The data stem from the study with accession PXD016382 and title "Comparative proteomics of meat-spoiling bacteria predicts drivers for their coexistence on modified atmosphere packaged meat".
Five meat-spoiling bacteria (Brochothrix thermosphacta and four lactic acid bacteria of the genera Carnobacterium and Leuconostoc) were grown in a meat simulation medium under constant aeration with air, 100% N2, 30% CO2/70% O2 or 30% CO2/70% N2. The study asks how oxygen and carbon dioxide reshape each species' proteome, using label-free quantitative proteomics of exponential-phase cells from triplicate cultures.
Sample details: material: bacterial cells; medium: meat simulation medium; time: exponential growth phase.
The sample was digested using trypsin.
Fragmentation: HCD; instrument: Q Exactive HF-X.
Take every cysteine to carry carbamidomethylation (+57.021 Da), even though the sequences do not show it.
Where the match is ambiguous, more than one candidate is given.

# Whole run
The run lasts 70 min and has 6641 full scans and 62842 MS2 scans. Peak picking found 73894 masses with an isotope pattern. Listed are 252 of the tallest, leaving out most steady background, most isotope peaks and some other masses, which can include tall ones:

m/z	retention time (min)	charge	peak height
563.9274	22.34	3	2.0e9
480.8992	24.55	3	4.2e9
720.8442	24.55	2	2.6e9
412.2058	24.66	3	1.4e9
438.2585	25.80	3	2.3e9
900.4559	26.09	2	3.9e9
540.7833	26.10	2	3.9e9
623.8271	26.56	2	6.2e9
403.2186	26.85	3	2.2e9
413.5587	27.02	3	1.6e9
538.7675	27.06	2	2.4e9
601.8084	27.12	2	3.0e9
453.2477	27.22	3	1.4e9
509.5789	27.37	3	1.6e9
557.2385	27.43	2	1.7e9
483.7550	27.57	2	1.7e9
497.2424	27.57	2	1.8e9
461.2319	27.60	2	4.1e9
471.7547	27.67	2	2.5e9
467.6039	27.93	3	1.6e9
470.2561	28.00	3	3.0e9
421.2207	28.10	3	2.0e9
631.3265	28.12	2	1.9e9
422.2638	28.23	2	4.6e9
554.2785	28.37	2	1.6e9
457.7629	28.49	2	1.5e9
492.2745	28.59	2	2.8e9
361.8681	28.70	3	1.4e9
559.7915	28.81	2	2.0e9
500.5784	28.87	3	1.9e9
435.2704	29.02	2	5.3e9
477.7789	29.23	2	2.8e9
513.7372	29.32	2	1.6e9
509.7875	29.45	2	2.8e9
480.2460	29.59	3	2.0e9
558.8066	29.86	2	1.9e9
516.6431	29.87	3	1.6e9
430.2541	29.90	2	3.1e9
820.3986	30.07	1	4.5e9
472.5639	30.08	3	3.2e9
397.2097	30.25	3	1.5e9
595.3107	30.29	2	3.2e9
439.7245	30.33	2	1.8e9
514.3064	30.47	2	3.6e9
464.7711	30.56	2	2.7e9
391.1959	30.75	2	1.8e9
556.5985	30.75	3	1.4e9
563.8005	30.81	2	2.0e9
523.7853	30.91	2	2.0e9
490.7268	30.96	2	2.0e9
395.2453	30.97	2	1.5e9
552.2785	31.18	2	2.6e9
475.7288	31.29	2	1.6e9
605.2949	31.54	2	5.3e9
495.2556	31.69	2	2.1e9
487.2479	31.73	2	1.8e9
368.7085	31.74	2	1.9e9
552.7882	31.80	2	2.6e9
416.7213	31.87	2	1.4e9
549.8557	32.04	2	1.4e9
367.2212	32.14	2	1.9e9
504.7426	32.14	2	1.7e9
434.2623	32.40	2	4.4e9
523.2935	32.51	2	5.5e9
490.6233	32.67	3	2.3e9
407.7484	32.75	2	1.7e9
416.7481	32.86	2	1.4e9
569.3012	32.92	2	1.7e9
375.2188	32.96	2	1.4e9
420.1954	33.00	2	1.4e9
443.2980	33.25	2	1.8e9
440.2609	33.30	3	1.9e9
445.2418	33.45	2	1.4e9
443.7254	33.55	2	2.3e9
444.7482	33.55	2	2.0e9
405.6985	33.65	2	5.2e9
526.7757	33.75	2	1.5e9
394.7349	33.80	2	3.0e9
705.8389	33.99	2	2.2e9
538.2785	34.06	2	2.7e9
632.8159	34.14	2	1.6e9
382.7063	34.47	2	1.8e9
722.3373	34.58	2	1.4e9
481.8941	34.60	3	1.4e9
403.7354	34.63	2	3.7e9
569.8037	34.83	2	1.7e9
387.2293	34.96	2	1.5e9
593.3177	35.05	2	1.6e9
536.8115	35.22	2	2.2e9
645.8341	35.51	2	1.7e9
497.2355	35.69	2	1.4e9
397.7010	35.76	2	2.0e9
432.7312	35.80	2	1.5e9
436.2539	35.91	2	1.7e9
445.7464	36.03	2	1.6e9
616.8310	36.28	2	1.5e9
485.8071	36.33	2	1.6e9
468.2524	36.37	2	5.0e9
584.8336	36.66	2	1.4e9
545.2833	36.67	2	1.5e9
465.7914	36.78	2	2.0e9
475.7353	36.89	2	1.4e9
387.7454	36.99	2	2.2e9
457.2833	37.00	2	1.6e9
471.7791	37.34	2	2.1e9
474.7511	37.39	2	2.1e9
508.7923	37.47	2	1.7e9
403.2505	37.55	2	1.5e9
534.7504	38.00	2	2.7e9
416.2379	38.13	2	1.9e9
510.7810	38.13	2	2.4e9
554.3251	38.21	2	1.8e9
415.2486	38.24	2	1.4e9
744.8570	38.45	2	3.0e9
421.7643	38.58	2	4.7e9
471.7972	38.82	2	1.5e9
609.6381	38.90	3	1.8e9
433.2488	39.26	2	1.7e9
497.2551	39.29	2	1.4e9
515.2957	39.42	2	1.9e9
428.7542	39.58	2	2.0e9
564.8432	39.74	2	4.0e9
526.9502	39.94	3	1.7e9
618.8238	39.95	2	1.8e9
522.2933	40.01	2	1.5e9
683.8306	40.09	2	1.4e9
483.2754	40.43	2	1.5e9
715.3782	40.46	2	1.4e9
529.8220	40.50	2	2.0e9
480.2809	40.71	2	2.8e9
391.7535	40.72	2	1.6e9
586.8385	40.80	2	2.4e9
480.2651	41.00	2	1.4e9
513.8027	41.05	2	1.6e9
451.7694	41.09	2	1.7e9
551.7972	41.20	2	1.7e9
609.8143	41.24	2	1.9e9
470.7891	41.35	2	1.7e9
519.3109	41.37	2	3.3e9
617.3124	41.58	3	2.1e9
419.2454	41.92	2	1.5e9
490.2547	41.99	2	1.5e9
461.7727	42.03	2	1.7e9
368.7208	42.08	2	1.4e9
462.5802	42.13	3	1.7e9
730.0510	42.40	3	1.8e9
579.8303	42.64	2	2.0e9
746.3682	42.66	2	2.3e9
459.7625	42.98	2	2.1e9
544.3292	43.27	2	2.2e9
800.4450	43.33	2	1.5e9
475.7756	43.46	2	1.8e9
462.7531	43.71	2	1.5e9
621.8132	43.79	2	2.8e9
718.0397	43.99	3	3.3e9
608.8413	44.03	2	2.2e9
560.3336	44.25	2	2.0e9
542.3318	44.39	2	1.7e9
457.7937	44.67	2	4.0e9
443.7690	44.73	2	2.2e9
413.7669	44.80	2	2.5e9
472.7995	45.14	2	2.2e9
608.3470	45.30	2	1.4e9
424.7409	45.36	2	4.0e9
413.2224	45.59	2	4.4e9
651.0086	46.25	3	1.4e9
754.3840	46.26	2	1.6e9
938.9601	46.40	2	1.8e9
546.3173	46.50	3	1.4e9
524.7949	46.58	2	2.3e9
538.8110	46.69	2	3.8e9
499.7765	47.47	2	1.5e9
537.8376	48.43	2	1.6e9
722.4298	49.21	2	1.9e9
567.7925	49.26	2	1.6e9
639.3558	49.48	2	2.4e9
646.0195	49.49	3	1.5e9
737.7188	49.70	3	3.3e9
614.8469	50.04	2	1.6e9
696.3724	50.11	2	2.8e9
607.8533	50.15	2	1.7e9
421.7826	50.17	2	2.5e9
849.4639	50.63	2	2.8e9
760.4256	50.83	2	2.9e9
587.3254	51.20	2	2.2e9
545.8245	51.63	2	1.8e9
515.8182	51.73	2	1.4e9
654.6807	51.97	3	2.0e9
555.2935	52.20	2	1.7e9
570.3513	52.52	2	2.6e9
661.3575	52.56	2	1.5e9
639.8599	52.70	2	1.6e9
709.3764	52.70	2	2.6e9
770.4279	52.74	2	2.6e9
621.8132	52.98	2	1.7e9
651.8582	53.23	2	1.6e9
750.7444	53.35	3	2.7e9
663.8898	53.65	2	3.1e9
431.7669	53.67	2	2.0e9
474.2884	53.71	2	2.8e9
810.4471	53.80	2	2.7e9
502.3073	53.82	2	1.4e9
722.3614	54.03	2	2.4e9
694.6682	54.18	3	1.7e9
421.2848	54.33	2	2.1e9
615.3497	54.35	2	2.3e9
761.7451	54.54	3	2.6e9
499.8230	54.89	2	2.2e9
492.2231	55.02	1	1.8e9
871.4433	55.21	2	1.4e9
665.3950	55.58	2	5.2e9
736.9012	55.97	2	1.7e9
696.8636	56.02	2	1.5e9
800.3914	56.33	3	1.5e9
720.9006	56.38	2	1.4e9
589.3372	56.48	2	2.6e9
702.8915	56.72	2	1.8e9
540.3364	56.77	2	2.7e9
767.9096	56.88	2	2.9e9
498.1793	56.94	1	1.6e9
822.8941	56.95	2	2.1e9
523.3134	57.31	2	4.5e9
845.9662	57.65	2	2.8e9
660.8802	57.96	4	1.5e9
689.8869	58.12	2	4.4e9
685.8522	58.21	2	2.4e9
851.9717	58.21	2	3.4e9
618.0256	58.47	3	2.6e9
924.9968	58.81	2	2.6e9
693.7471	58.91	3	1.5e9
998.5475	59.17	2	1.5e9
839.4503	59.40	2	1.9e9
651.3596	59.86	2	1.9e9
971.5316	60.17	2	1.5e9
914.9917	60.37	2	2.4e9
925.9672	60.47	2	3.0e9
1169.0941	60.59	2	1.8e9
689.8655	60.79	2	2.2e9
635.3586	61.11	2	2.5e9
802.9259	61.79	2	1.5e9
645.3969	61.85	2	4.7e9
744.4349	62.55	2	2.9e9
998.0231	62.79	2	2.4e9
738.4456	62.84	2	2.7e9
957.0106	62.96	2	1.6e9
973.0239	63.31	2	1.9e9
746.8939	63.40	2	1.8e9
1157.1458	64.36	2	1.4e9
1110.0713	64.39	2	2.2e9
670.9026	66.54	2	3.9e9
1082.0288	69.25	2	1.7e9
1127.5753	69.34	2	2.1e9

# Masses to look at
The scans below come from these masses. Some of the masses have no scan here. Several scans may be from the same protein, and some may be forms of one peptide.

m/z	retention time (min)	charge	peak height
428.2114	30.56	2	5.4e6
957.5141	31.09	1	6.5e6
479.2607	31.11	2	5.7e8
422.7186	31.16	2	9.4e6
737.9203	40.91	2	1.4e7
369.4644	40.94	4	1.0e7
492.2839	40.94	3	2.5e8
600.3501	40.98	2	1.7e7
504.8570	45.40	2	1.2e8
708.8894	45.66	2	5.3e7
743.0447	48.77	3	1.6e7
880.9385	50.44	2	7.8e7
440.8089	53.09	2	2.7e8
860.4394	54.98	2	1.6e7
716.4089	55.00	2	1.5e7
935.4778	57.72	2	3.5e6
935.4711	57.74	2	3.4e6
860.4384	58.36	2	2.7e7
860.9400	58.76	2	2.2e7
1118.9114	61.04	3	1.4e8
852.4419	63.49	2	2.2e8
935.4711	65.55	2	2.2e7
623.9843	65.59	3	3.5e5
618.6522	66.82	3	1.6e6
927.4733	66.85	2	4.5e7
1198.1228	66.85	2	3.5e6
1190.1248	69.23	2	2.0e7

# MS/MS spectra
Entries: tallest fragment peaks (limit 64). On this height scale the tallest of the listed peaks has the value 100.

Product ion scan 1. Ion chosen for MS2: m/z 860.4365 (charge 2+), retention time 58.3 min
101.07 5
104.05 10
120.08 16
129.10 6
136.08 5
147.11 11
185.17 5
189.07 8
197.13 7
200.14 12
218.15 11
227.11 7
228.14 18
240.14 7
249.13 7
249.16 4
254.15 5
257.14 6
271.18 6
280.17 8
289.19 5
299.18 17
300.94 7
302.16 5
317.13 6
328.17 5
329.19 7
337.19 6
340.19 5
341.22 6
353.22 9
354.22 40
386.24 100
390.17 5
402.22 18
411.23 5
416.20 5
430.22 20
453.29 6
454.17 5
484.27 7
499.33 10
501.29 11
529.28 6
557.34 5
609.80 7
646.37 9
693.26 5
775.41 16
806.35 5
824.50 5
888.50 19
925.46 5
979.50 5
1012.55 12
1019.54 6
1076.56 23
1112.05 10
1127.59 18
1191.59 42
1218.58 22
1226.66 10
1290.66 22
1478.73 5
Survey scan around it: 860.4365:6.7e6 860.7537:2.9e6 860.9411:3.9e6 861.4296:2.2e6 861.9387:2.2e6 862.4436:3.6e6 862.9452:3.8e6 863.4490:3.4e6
Fragment ions:
y4: 386.24
y11: 1191.59
y10: 1076.56
y12: 1290.66
b5: 430.22
y8: 888.50
y11-CH4SO: 1127.59
internal GLG: 228.14
a5: 402.22
b4: 299.18
y7: 775.41
y2-H2O: 200.14
a6: 501.29
y1: 147.11
y2: 218.15
imm M: 104.05
y5: 499.33
y12-CH4SO: 1226.66
internal IPAA: 353.22
y6: 646.37
internal GM: 189.07
internal PAA: 240.14
b6: 529.28
y3-H2O: 271.18
y1-H2O: 129.10
y9: 1019.54
a2: 101.07
y8-CH4SO: 824.50
internal LGM: 302.16
y14: 1478.73
y3: 289.19
internal LEM[Oxidation]: 390.17
Peptide matches: {"AGLGMVDGMLEM[Oxidation]IPAAK": "99%"}
Protein: Uracil phosphoribosyltransferase (upp, A0AAW9K1K4)

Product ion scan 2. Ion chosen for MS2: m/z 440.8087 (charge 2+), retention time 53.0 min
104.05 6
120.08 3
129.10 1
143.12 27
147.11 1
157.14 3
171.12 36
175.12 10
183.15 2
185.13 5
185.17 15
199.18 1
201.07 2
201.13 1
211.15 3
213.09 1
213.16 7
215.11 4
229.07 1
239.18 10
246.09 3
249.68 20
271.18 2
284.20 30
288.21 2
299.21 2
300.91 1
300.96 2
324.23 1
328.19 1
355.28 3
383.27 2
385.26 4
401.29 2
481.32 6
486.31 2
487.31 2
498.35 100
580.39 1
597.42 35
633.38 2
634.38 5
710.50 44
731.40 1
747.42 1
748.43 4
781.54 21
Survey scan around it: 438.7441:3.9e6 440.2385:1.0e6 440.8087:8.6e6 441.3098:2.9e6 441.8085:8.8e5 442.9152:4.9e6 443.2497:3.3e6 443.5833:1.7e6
Fragment ions:
y4: 498.35
y6: 710.50
b2: 171.12
y5: 597.42
b3: 284.20
a2: 143.12
y7: 781.54
y4++: 249.68
internal IV-CO: 185.17
y1: 175.12
internal IV: 213.16
y4-NH3: 481.32
internal AI: 185.13
a4: 355.28
internal PI: 211.15
internal AI-CO: 157.14
y2-NH3: 271.18
y2: 288.21
internal PI-CO: 183.15
y5++: 299.21
y3: 401.29
b4: 383.27
internal PIL: 324.23
y5-NH3: 580.39
Peptide matches: {"VAIVPILR": "99%"}
Protein: Uracil phosphoribosyltransferase (upp, A0AAW9K1K4)

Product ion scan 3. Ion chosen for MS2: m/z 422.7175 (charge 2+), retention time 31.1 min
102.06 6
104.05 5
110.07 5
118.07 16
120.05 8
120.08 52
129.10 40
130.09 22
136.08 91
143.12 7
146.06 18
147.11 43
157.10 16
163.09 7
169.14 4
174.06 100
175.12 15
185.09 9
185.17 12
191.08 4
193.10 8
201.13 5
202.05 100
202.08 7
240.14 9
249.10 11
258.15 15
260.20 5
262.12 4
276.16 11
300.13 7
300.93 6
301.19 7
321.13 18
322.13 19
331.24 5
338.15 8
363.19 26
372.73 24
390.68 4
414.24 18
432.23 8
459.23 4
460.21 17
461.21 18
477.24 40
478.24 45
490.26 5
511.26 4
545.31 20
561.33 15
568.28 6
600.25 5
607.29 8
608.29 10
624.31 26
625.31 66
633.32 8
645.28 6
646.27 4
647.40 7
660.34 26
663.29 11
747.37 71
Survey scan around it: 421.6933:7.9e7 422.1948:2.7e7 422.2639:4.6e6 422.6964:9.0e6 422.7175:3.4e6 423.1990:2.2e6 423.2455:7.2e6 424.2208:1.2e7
Fragment ions:
y6: 747.37
y5: 660.34
y4: 545.31
a2: 157.10
y1: 175.12
b2: 185.09
y3: 432.23
b3: 300.13
imm E: 102.06
Peptide matches: {"PSDIQER": "70%", "PSDIEQR": "5%"}
Protein: Uracil phosphoribosyltransferase (upp, A0AAW9K1K4), if the peptide is right

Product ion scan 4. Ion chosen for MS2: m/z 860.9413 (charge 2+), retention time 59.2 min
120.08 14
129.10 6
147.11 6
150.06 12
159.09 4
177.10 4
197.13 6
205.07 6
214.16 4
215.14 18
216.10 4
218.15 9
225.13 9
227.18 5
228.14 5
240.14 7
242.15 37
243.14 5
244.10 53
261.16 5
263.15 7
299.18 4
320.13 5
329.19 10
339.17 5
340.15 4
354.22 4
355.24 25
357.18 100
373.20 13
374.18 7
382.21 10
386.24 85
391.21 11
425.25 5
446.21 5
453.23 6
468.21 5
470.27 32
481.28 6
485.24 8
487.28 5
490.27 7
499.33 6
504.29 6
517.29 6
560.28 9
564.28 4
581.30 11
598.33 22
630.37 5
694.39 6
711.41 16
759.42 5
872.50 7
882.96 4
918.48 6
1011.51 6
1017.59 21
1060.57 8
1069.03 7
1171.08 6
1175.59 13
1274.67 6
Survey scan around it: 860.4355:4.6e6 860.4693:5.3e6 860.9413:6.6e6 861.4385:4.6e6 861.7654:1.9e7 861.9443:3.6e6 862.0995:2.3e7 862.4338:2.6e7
Fragment ions:
y4: 386.24
b3: 242.15
y11: 1175.59
b5-CH4SO: 382.21
y2: 218.15
y10: 1060.57
y8: 872.50
internal PAA: 240.14
internal MLE: 374.18
y5: 499.33
y12: 1274.67
b6-CH4SO: 481.28
y1-H2O: 129.10
y1: 147.11
y7: 759.42
b5: 446.21
y6: 630.37
internal GLG: 228.14
b4: 299.18
a3: 214.16
Peptide matches: {"AGLGM[Oxidation]VDGMLEMIPAAK selected as M+1": "99%"}
Protein: Uracil phosphoribosyltransferase (upp, A0AAW9K1K4)

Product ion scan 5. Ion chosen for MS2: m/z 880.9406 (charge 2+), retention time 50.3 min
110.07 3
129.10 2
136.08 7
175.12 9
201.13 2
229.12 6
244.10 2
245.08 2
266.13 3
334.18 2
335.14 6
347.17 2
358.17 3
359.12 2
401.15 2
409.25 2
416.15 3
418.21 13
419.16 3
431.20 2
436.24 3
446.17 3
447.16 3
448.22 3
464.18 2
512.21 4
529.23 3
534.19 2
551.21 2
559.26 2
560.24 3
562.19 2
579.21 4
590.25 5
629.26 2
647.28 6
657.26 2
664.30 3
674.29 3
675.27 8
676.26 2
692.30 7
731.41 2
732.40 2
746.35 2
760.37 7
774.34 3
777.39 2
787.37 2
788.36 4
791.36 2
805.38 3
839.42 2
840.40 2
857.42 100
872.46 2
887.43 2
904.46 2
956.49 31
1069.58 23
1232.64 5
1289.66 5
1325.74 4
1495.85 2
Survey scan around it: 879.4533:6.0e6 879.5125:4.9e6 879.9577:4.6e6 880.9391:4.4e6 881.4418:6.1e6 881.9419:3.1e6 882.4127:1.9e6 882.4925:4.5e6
Fragment ions:
y9: 857.42
y10: 956.49
y11: 1069.58
y4: 418.21
y1: 175.12
b6-NH3: 675.27
y8: 760.37
imm Y: 136.08
b6: 692.30
internal NGY: 335.14
b2: 229.12
y6: 590.25
y13: 1289.66
y12: 1232.64
b5-NH3: 512.21
b7-NH3: 788.36
a6: 664.30
internal DENG: 416.15
internal NGYI: 448.22
b7: 805.38
b3: 358.17
b6-H2O: 674.29
b5: 529.23
internal GYI: 334.18
internal DE: 245.08
y9-NH3: 840.40
a2: 201.13
internal ENGY: 464.18
internal EN: 244.10
y3: 347.17
b8: 904.46
y9-H2O: 839.42
b8-NH3: 887.43
a7: 777.39
b7-H2O: 787.37
Peptide matches: {"LDENGYIVPGLGDAGDR": "99%"}
Protein: Uracil phosphoribosyltransferase (upp, A0AAW9K1K4)

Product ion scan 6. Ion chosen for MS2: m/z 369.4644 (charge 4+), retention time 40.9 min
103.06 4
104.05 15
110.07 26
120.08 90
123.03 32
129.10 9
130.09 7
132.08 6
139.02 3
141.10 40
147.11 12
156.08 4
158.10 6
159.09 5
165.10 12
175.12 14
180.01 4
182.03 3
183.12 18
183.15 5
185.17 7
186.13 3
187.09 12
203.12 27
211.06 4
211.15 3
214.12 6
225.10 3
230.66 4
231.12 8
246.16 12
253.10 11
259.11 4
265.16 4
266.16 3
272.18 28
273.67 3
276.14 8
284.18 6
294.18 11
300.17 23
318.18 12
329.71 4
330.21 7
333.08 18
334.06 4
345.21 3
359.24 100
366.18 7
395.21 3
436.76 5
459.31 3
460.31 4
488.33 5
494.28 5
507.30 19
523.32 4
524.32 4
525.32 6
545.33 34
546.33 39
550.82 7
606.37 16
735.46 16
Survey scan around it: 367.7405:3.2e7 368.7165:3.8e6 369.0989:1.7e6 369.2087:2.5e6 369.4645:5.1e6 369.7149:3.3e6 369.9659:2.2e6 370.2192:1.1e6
Fragment ions:
imm F: 120.08
imm H: 110.07
y6: 735.46
y1: 147.11
y1-H2O: 129.10
b2: 276.14
y9++: 550.82
internal LDH: 366.18
y1-NH3: 130.09
y2: 284.18
y4: 525.32
y7++: 436.76
y8++: 494.28
b2-NH3: 259.11
y3-NH3: 395.21
y2-H2O: 266.16
Peptide matches: {"FQVLDHPLIQHK": "99%"}
Protein: Uracil phosphoribosyltransferase (upp, A0AAW9K1K4)

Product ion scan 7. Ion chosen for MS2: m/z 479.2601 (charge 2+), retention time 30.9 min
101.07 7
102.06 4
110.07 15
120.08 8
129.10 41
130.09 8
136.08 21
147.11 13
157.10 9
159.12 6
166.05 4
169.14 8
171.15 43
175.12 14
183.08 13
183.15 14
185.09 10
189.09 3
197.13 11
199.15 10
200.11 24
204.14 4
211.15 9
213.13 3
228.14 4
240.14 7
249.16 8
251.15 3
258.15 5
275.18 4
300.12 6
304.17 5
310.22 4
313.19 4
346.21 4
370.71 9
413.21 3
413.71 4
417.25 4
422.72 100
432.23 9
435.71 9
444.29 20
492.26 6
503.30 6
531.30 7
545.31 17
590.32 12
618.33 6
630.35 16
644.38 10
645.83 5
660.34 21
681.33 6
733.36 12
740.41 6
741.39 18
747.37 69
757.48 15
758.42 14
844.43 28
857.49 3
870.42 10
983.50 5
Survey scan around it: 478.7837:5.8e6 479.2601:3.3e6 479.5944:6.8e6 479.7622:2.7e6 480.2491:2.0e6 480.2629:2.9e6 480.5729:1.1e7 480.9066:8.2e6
Fragment ions:
y7++: 422.72
y6: 747.37
y7: 844.43
y5: 660.34
y4: 545.31
a2: 183.15
y1: 175.12
y3: 432.23
b2: 211.15
imm Q: 101.07
internal PSD: 300.12
y2: 304.17
y7-H2O++: 413.71
imm E: 102.06
b4: 413.21
Peptide matches: {"LPSDIQER": "99%"}
Protein: Uracil phosphoribosyltransferase (upp, A0AAW9K1K4)

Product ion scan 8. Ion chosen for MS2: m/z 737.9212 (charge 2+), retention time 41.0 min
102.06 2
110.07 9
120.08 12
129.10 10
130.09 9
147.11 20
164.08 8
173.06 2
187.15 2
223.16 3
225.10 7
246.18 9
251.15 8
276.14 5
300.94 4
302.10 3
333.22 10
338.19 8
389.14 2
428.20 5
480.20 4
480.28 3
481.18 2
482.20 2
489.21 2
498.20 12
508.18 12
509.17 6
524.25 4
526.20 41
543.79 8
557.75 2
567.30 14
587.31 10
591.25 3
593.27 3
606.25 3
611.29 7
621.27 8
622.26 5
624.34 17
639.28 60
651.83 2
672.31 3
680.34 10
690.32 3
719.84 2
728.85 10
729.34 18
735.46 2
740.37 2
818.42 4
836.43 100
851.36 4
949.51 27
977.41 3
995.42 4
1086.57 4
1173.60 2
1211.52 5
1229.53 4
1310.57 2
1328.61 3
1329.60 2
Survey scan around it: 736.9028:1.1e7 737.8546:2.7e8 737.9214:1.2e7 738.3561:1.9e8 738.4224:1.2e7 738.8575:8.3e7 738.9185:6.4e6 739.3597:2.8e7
Same neutral mass as scan 6, in a different charge state and at about the same time. Shared peaks include that scan's b2, y1 and y6.
Fragment ions:
y1: 147.11
imm F: 120.08
y1-NH3: 130.09
imm H: 110.07
b2: 276.14
y6: 735.46
b6: 740.37
Peptide matches: {"FQVLDHPLIQHK": "90%"}
Protein: Uracil phosphoribosyltransferase (upp, A0AAW9K1K4)

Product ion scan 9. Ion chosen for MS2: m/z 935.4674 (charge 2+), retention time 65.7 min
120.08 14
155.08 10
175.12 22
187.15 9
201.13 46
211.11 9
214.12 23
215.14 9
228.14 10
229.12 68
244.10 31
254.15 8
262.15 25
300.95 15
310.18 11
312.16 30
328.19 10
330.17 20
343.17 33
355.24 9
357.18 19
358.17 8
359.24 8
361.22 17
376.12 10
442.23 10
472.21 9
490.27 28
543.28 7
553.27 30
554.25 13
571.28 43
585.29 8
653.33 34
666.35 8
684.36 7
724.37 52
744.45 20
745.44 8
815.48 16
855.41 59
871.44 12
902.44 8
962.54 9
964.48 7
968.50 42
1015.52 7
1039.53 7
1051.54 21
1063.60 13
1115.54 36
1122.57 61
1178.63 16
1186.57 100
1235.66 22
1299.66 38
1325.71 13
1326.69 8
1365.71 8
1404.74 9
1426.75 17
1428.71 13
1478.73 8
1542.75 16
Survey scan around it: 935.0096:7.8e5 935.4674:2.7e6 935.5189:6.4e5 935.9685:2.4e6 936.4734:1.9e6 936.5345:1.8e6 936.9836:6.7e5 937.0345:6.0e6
Fragment ions:
y10: 1186.57
b2: 229.12
y10-CH4SO: 1122.57
y7: 855.41
y6: 724.37
a2: 201.13
b5: 571.28
y8: 968.50
y11: 1299.66
y9: 1115.54
y5: 653.33
internal VNE: 343.17
internal NE: 244.10
b5-H2O: 553.27
y4: 490.27
y2: 262.15
internal VN: 214.12
y1: 175.12
y11-CH4SO: 1235.66
y9-CH4SO: 1051.54
internal NEI: 357.18
y3: 361.22
y13: 1542.75
y12: 1428.71
b5-NH3: 554.25
b3-H2O: 310.18
b4: 442.23
b3: 328.19
b2-H2O: 211.11
b8: 902.44
b6-H2O: 666.35
b6: 684.36
b9: 1015.52
a5: 543.28
Peptide matches: {"EVVNEIAM[Oxidation]LMAYEVSR": "99%"}
Protein: Uracil phosphoribosyltransferase (upp, A0AAW9K1K4)

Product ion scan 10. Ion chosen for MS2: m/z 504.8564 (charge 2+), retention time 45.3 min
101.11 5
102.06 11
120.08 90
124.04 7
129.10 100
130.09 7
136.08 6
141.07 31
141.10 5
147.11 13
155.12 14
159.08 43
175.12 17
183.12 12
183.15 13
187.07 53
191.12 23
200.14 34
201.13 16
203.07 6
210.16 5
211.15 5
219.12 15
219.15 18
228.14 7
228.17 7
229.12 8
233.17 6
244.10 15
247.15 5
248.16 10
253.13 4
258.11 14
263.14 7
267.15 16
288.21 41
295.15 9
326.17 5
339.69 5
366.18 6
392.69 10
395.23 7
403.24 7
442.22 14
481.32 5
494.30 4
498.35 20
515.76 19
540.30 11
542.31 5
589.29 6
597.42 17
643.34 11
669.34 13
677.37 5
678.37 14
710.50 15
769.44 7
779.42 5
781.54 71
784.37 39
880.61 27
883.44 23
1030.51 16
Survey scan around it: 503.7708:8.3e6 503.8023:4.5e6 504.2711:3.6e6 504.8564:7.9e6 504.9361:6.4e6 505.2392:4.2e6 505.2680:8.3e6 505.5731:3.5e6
Relative to scan 2, the neutral mass is about 128.10 Da heavier. Recurring here: that scan's y1, y2, y4, y5, y6 and y7.
Fragment ions:
y7: 781.54
y2: 288.21
y8: 880.61
y4: 498.35
y5: 597.42
y1: 175.12
y6: 710.50
b2: 228.17
a1: 101.11
b2-NH3: 211.15
y4-NH3: 481.32
b2-H2O: 210.16
Peptide matches: {"KVAIVPILR": "99%"}
Protein: Uracil phosphoribosyltransferase (upp, A0AAW9K1K4)

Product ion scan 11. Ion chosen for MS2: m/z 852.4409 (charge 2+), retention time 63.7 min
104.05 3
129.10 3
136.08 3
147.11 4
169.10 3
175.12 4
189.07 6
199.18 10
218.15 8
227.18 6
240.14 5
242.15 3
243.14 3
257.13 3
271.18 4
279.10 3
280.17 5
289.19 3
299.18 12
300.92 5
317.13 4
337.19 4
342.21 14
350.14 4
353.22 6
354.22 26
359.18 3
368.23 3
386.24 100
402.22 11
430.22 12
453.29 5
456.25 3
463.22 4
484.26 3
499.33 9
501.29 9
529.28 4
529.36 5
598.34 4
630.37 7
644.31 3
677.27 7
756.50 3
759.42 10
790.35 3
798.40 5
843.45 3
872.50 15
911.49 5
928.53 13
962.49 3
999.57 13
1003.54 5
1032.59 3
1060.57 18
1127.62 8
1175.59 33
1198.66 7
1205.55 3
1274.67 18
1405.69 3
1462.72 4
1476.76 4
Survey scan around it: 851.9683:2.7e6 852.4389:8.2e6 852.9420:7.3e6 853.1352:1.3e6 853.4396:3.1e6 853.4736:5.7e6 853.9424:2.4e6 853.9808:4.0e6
Compared with scan 1, the neutral mass is about 15.99 Da lighter. Shared peaks include scan 1's b4, b5, b6, y1, y2, y3, y4 and y5. Shifted by that mass: that scan's y6 to 630.37, y7 to 759.42, y8 to 872.50, y9 to 1003.54, y10 to 1060.57.
Fragment ions:
y4: 386.24
y11: 1175.59
y10: 1060.57
y12: 1274.67
y8: 872.50
b4: 299.18
b5: 430.22
a5: 402.22
y7: 759.42
y5: 499.33
a6: 501.29
y2: 218.15
y6: 630.37
internal GM: 189.07
internal IPAA: 353.22
internal PAA: 240.14
y9: 1003.54
b6: 529.28
y14: 1462.72
y1: 147.11
y3-H2O: 271.18
y13: 1405.69
precursor-H2O++: 843.45
y4-H2O: 368.23
b7: 644.31
internal PA: 169.10
b3: 242.15
internal LE: 243.14
y3: 289.19
imm M: 104.05
y1-H2O: 129.10
b12: 1205.55
internal GLGM: 359.18
Peptide matches: {"AGLGMVDGMLEMIPAAK": "99%"}
Protein: Uracil phosphoribosyltransferase (upp, A0AAW9K1K4)
Likely interfering peptide: LLDYAQAGDNIGALLR (2+), giving y1 175.12, b2 227.18, b3 342.21, y9 928.53, y10 999.57, y11 1127.62, y12 1198.66, y14 1476.76

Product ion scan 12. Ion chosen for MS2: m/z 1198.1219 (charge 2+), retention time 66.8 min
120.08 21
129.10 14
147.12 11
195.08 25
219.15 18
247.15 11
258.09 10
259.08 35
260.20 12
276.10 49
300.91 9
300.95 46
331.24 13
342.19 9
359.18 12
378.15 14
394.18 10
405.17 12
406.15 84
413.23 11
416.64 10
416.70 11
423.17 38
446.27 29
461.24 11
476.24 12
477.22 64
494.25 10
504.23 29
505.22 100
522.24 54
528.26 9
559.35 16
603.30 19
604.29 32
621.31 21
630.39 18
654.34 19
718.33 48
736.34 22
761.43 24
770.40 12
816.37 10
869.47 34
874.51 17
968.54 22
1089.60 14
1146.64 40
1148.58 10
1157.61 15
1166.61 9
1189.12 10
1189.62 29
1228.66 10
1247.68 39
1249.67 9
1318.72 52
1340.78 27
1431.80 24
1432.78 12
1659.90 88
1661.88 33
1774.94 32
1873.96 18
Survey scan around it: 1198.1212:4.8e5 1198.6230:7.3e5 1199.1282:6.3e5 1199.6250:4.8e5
Fragment ions:
b4-NH3: 505.22
y17: 1659.90
b3-NH3: 406.15
b4: 522.24
y14: 1318.72
b2: 276.10
b6-H2O: 718.33
y12: 1146.64
y13: 1247.68
b3: 423.17
b2-NH3: 259.08
y18: 1774.94
b5-NH3: 604.29
precursor-NH3++: 1189.62
b4-H2O: 504.23
y4: 446.27
y7: 761.43
y15: 1431.80
b6: 736.34
b5: 621.31
imm F: 120.08
b5-H2O: 603.30
y6: 630.39
internal FV-CO: 219.15
y8: 874.51
y5: 559.35
y11: 1089.60
y1-H2O: 129.10
y3: 331.24
b3-CH4SO: 359.18
b3-H2O: 405.17
y2: 260.20
internal FV: 247.15
internal PMLA: 413.23
y1: 147.12
a4: 494.25
b7-NH3: 816.37
internal M[Oxidation]FV: 394.18
precursor-H2O++: 1189.12
b2-H2O: 258.09
internal PML: 342.19
Peptide matches: {"QM[Oxidation]FVVDPMLATGGSAIMAIDALK": "99%"}
Protein: Uracil phosphoribosyltransferase (upp, A0AAW9K1K4)

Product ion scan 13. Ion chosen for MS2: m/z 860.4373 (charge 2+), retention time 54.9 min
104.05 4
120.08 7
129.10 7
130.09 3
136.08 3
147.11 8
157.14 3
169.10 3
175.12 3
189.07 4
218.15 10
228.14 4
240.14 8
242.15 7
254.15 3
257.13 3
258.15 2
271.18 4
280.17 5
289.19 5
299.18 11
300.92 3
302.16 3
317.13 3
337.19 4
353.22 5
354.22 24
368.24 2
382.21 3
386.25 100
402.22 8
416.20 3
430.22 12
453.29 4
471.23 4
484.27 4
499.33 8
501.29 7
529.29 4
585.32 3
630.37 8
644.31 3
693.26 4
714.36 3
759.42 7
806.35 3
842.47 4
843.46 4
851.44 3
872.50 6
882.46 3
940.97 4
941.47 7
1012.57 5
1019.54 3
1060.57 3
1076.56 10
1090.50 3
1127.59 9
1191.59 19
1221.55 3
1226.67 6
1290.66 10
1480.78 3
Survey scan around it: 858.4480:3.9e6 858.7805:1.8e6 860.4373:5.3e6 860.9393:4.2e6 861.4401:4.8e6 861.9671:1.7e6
Same precursor as scan 1, but 3 min earlier. A modification may sit on another residue here, which would move the fragments between the two sites. The peaks in common include scan 1's y2, y3, y4, y5, y9, y10, y11 and y12.
Fragment ions:
y4: 386.25
y11: 1191.59
b5: 430.22
b4: 299.18
y2: 218.15
y12: 1290.66
y10: 1076.56
y11-CH4SO: 1127.59
y6: 630.37
y5: 499.33
a5: 402.22
y1: 147.11
internal PAA: 240.14
a6: 501.29
y1-H2O: 129.10
b3: 242.15
y7: 759.42
y8: 872.50
y12-CH4SO: 1226.67
y10-CH4SO: 1012.57
y3: 289.19
internal IPAA: 353.22
b6: 529.29
internal GM: 189.07
imm M: 104.05
y3-H2O: 271.18
internal GLG: 228.14
internal EMIP: 471.23
y1-NH3: 130.09
precursor-H2O++: 851.44
internal PA: 169.10
internal LGM: 302.16
b11: 1090.50
y9: 1019.54
b12: 1221.55
y4-H2O: 368.24
Peptide matches: {"AGLGMVDGM[Oxidation]LEMIPAAK": "99%"}
Protein: Uracil phosphoribosyltransferase (upp, A0AAW9K1K4)

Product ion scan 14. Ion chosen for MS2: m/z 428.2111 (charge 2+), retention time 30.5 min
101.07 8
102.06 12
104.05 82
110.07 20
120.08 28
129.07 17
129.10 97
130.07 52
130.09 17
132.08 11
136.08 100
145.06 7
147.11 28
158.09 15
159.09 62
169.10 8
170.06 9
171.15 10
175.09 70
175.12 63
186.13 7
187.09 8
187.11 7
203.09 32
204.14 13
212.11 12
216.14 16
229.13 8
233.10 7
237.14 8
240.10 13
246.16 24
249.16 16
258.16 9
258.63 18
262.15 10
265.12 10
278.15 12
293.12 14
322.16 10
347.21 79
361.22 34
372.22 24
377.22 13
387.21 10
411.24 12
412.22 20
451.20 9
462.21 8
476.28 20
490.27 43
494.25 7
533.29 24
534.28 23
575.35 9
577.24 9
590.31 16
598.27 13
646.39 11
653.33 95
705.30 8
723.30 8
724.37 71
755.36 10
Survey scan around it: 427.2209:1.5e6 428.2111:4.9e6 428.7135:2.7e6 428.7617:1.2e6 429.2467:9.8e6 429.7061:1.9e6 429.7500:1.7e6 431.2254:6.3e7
Relative to scan 9, this peptide measures about 1014.51 Da lighter. Shared peaks include that scan's y1, y2, y3, y4, y5 and y6.
Fragment ions:
imm Y: 136.08
y5: 653.33
imm M: 104.05
y6: 724.37
a2: 175.09
y1: 175.12
y4: 490.27
y3: 361.22
b2: 203.09
y1-NH3: 158.09
imm E: 102.06
y2: 262.15
Peptide matches: {"MAYEVSR": "99%"}
Protein: Uracil phosphoribosyltransferase (upp, A0AAW9K1K4)

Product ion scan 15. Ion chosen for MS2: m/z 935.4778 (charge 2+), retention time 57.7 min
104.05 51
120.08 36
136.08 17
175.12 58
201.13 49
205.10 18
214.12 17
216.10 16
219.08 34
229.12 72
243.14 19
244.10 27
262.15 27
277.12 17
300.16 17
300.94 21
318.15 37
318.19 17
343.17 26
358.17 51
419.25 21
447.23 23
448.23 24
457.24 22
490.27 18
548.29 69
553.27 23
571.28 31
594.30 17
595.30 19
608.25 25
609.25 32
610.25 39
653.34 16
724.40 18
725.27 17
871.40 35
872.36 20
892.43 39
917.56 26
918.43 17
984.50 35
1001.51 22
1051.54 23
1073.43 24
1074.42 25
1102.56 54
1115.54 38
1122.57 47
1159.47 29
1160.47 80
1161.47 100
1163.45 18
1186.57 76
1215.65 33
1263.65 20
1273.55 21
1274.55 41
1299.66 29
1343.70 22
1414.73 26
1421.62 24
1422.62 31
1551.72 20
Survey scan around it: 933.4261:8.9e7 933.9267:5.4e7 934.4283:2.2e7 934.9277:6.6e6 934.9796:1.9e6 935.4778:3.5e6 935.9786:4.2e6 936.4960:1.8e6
Same precursor as scan 9, but 8 min earlier. A modification may sit on another residue here, which would move the fragments between the two sites. Shared peaks include that scan's b5, y1, y2, y4, y5, y9, y10 and y11.
Fragment ions:
y10: 1186.57
b2: 229.12
y1: 175.12
a2: 201.13
y10-CH4SO: 1122.57
y9: 1115.54
y8: 984.50
y7: 871.40
b5: 571.28
y11: 1299.66
y2: 262.15
internal VNE: 343.17
y9-CH4SO: 1051.54
b5-H2O: 553.27
y4: 490.27
imm Y: 136.08
y5: 653.34
Peptide matches: {"EVVNEIAMLM[Oxidation]AYEVSR": "90%"}
Protein: Uracil phosphoribosyltransferase (upp, A0AAW9K1K4)

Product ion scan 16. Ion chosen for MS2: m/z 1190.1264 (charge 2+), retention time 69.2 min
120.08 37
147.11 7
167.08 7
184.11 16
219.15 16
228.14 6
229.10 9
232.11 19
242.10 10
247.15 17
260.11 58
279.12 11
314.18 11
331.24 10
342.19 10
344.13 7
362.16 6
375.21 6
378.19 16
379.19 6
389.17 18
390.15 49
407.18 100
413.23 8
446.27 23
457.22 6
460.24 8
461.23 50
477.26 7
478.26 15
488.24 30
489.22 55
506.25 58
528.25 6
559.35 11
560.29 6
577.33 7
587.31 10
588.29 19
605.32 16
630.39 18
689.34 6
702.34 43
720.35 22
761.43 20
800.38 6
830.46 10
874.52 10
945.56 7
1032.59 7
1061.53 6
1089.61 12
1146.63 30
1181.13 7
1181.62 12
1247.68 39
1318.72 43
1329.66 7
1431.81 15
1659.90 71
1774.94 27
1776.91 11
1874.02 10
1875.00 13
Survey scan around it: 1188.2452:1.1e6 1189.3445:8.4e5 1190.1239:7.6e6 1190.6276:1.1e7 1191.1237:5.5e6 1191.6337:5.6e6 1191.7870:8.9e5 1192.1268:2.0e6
Against scan 12, this peptide measures about 15.99 Da lighter. Recurring here: scan 12's y8, y11, y12, y13, y14, y15, y17 and y18. Moved by the same mass: that scan's b2 to 260.11, b3 to 407.18, b4 to 506.25, b5 to 605.32, b6 to 720.35.
Fragment ions:
b3: 407.18
y17: 1659.90
b2: 260.11
b4: 506.25
b4-NH3: 489.22
b3-NH3: 390.15
y14: 1318.72
b6-H2O: 702.34
y13: 1247.68
imm F: 120.08
y12: 1146.63
b4-H2O: 488.24
y18: 1774.94
y4: 446.27
b6: 720.35
y7: 761.43
b5-NH3: 588.29
a2: 232.11
b3-H2O: 389.17
y6: 630.39
internal FV: 247.15
internal MFV: 378.19
internal FV-CO: 219.15
b5: 605.32
y15: 1431.81
a4: 478.26
precursor-NH3++: 1181.62
y11: 1089.61
internal VVD: 314.18
internal MF: 279.12
y5: 559.35
b2-H2O: 242.10
internal PML: 342.19
b5-H2O: 587.31
y3: 331.24
y17++: 830.46
y19: 1874.02
y8: 874.52
internal PM: 229.10
internal PMLA: 413.23
internal DPM: 344.13
precursor-H2O++: 1181.13
internal MFVV: 477.26
y9: 945.56
y10: 1032.59
a5: 577.33
b13-H2O: 1329.66
y1: 147.11
b7-NH3: 800.38
b9: 1061.53
a3: 379.19
internal DPML: 457.22
Peptide matches: {"QMFVVDPMLATGGSAIMAIDALK": "99%"}
Protein: Uracil phosphoribosyltransferase (upp, A0AAW9K1K4)

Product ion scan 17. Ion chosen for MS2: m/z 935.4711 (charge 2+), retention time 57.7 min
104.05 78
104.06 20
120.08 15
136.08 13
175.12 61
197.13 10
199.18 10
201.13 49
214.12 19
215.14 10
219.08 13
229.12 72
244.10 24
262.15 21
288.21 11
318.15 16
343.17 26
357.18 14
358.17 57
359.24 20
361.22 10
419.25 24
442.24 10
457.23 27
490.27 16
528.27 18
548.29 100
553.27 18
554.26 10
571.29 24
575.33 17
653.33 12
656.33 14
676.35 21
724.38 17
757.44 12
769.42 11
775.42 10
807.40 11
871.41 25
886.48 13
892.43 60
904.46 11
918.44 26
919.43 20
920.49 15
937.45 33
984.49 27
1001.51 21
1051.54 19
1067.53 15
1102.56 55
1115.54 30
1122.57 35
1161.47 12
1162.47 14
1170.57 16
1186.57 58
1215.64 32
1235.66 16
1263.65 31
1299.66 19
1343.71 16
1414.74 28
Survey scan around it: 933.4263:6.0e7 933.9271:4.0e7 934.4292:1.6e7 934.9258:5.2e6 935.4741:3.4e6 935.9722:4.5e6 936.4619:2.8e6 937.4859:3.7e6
Same precursor as scan 9, but 8 min earlier. A modification may sit on another residue here, which would move the fragments between the two sites. The peaks in common include scan 9's y2, y3, y4, y5, y6, y9, y10 and y11.
Fragment ions:
b2: 229.12
y1: 175.12
y10: 1186.57
a2: 201.13
y10-CH4SO: 1122.57
y9: 1115.54
y8: 984.49
internal VNE: 343.17
y7: 871.41
y2: 262.15
imm M: 104.06
y11: 1299.66
b5-H2O: 553.27
y6: 724.38
y4: 490.27
y11-CH4SO: 1235.66
y8-CH4SO: 920.49
internal NEI: 357.18
imm Y: 136.08
y5: 653.33
b5-NH3: 554.26
b4: 442.24
y3: 361.22
Peptide matches: {"EVVNEIAMLM[Oxidation]AYEVSR": "99%"}
Protein: Uracil phosphoribosyltransferase (upp, A0AAW9K1K4)

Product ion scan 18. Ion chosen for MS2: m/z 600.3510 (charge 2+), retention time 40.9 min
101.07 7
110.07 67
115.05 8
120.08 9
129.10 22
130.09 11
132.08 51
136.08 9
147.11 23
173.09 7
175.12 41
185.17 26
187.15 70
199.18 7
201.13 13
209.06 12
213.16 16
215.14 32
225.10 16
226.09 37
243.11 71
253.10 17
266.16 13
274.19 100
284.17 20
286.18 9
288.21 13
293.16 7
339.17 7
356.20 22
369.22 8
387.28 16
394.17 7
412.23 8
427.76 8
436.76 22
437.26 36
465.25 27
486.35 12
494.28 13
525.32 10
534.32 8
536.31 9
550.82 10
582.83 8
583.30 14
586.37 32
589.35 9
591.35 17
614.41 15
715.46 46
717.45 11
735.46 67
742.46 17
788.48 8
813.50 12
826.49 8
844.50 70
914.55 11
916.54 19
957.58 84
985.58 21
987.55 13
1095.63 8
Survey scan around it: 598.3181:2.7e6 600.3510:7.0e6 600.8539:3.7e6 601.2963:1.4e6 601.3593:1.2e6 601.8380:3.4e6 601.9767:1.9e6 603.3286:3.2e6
Relative to scan 6, this peptide measures about 275.14 Da lighter. Recurring here: scan 6's y1, y2, y4, y6, y7++, y8++ and y9++.
Fragment ions:
y6: 735.46
imm H: 110.07
a4: 437.26
b4: 465.25
a2: 185.17
y1: 147.11
y7++: 436.76
y1-H2O: 129.10
y2: 284.17
b8: 916.54
precursor-H2O++: 591.35
b2: 213.16
y8++: 494.28
y8: 987.55
y2-H2O: 266.16
y1-NH3: 130.09
y9++: 550.82
y4: 525.32
internal PLIQH: 589.35
b7: 788.48
y3: 412.23
imm Q: 101.07
Peptide matches: {"VLDHPLIQHK": "90%"}
Protein: Uracil phosphoribosyltransferase (upp, A0AAW9K1K4)

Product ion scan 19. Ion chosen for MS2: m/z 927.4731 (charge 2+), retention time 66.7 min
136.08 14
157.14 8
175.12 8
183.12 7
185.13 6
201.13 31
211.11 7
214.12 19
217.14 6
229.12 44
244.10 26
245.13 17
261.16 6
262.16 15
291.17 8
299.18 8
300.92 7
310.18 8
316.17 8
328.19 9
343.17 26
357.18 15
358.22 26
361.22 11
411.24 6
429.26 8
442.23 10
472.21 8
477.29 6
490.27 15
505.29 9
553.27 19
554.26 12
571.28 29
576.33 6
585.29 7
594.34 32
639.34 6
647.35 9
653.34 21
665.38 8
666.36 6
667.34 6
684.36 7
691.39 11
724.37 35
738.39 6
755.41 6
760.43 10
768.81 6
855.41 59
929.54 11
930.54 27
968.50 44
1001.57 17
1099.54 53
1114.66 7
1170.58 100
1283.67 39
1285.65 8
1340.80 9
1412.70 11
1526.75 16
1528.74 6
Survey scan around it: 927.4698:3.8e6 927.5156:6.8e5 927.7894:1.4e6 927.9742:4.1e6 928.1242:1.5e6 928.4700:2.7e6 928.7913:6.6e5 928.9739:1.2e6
Against scan 9, this peptide measures about 15.99 Da lighter. Shared peaks include that scan's y1, y2, y3, y4, y5, y6, y7 and y8. Moved by the same mass: that scan's y9 to 1099.54, y10 to 1170.58, y11 to 1283.67, y12 to 1412.70, y13 to 1526.75.
Fragment ions:
y10: 1170.58
y7: 855.41
y9: 1099.54
b2: 229.12
y8: 968.50
y11: 1283.67
y6: 724.37
a2: 201.13
b5: 571.28
internal NE: 244.10
internal VNE: 343.17
y5: 653.34
b5-H2O: 553.27
internal VN: 214.12
y13: 1526.75
internal NEI: 357.18
y4: 490.27
y2: 262.16
imm Y: 136.08
y12: 1412.70
y3: 361.22
b4: 442.23
b3: 328.19
b3-H2O: 310.18
internal IA-CO: 157.14
internal IAM: 316.17
internal IAML: 429.26
y1: 175.12
b2-H2O: 211.11
b6: 684.36
internal IA: 185.13
b7: 755.41
b6-NH3: 667.34
Peptide matches: {"EVVNEIAMLMAYEVSR": "99%"}
Protein: Uracil phosphoribosyltransferase (upp, A0AAW9K1K4)

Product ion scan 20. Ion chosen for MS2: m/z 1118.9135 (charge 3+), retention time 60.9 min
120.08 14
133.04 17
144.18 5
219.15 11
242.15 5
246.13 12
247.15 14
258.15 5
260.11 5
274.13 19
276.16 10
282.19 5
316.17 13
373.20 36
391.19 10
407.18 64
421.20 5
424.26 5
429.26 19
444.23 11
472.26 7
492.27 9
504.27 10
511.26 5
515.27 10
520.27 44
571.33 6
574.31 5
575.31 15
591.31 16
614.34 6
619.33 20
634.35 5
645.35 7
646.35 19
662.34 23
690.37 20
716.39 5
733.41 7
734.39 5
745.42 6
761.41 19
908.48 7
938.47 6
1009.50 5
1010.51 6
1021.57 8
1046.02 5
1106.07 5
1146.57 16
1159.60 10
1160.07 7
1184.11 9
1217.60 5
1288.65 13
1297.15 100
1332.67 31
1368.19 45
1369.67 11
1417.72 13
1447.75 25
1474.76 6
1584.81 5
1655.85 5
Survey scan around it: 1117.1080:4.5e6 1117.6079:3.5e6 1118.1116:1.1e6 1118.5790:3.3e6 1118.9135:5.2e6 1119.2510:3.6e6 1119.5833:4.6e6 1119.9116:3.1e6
Fragment ions:
y24++: 1297.15
b3: 407.18
y26++: 1368.19
b4: 520.27
internal VCL: 373.20
y25++: 1332.67
y13: 1447.75
b5: 619.33
b6: 690.37
internal CL: 274.13
y6: 646.35
b7: 761.41
imm C(cam): 133.04
y5: 575.31
imm F: 120.08
b2: 247.15
y24-NH3++: 1288.65
y27++: 1417.72
internal CL-CO: 246.13
a2: 219.15
y3: 391.19
y2: 276.16
y4: 504.27
y22++: 1184.11
a4: 492.27
y9: 1021.57
a7: 733.41
y8: 908.48
internal VCLV: 472.26
y7: 745.42
y14: 1584.81
internal LQ: 242.15
y15: 1655.85
y20++: 1106.07
internal VC: 260.11
internal PEGVQ: 511.26
y2-H2O: 258.15
Peptide matches: {"FVCLVAAPEGVQALQDAHPDVDIYVAALDEK selected as M+1": "99%"}
Protein: Uracil phosphoribosyltransferase (upp, A0AAW9K1K4)

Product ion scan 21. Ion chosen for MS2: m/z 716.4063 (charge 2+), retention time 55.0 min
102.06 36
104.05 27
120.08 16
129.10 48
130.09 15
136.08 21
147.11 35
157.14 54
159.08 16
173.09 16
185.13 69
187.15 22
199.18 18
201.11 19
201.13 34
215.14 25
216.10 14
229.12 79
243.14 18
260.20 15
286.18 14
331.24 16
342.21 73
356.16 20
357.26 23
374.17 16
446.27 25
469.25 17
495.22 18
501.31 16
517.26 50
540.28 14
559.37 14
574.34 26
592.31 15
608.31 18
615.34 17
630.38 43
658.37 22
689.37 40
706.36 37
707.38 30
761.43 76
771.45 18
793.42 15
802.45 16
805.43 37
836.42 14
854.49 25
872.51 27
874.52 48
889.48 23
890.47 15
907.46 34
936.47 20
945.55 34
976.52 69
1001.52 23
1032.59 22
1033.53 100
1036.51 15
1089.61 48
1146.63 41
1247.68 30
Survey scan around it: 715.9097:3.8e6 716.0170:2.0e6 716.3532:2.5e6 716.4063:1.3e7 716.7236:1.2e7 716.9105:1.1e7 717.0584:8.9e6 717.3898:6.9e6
Relative to scan 16, the neutral mass is about 947.44 Da lighter. The peaks in common include that scan's y4, y7, y8, y9, y10, y11, y12 and y13.
Fragment ions:
y7: 761.43
b2: 185.13
a2: 157.14
y1-H2O: 129.10
y8: 874.52
y11: 1089.61
y12: 1146.63
y1: 147.11
y9: 945.55
y13: 1247.68
imm M: 104.05
y4: 446.27
y10: 1032.59
y13-H2O++: 615.34
b6-H2O: 469.25
y3: 331.24
y1-NH3: 130.09
y2: 260.20
b3: 286.18
internal TGG: 216.10
b7-H2O: 540.28
Peptide matches: {"LATGGSAIMAIDALK": "99%"}
Protein: Uracil phosphoribosyltransferase (upp, A0AAW9K1K4)

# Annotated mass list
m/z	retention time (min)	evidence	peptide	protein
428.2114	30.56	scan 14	MAYEVSR	upp
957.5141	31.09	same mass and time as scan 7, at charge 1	LPSDIQER	upp
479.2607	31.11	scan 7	LPSDIQER	upp
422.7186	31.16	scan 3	PSDIQER (uncertain)	upp, if the peptide is right
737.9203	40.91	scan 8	FQVLDHPLIQHK	upp
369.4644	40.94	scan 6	FQVLDHPLIQHK	upp
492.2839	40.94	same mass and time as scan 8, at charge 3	FQVLDHPLIQHK	upp
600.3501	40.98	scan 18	VLDHPLIQHK	upp
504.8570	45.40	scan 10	KVAIVPILR	upp
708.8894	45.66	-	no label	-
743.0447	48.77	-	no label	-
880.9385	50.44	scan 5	LDENGYIVPGLGDAGDR	upp
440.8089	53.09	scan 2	VAIVPILR	upp
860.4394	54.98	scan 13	AGLGMVDGM[Oxidation]LEMIPAAK	upp
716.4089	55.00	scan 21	LATGGSAIMAIDALK	upp
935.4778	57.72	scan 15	EVVNEIAMLM[Oxidation]AYEVSR	upp
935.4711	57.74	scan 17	EVVNEIAMLM[Oxidation]AYEVSR	upp
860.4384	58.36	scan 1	AGLGMVDGMLEM[Oxidation]IPAAK	upp
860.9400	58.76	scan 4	AGLGM[Oxidation]VDGMLEMIPAAK selected as M+1	upp
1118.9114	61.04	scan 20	FVCLVAAPEGVQALQDAHPDVDIYVAALDEK selected as M+1	upp
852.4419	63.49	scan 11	AGLGMVDGMLEMIPAAK	upp
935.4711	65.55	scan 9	EVVNEIAM[Oxidation]LMAYEVSR	upp
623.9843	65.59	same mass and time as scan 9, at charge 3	EVVNEIAM[Oxidation]LMAYEVSR	upp
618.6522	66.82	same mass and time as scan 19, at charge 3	EVVNEIAMLMAYEVSR	upp
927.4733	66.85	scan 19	EVVNEIAMLMAYEVSR	upp
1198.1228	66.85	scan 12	QM[Oxidation]FVVDPMLATGGSAIMAIDALK	upp
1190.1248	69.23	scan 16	QMFVVDPMLATGGSAIMAIDALK	upp

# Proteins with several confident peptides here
- Scans 1, 2, 4, 5, 6, 7, 8, 9, 10, 11, 12, 13, 14, 15, 16, 17, 18, 19, 20 and 21: 12 peptides of Uracil phosphoribosyltransferase (upp, A0AAW9K1K4). These scans cover residues 4-15, 31-46, 71-96, 118-148 and 157-204 of its 209 residues. Scan 3 may belong here too.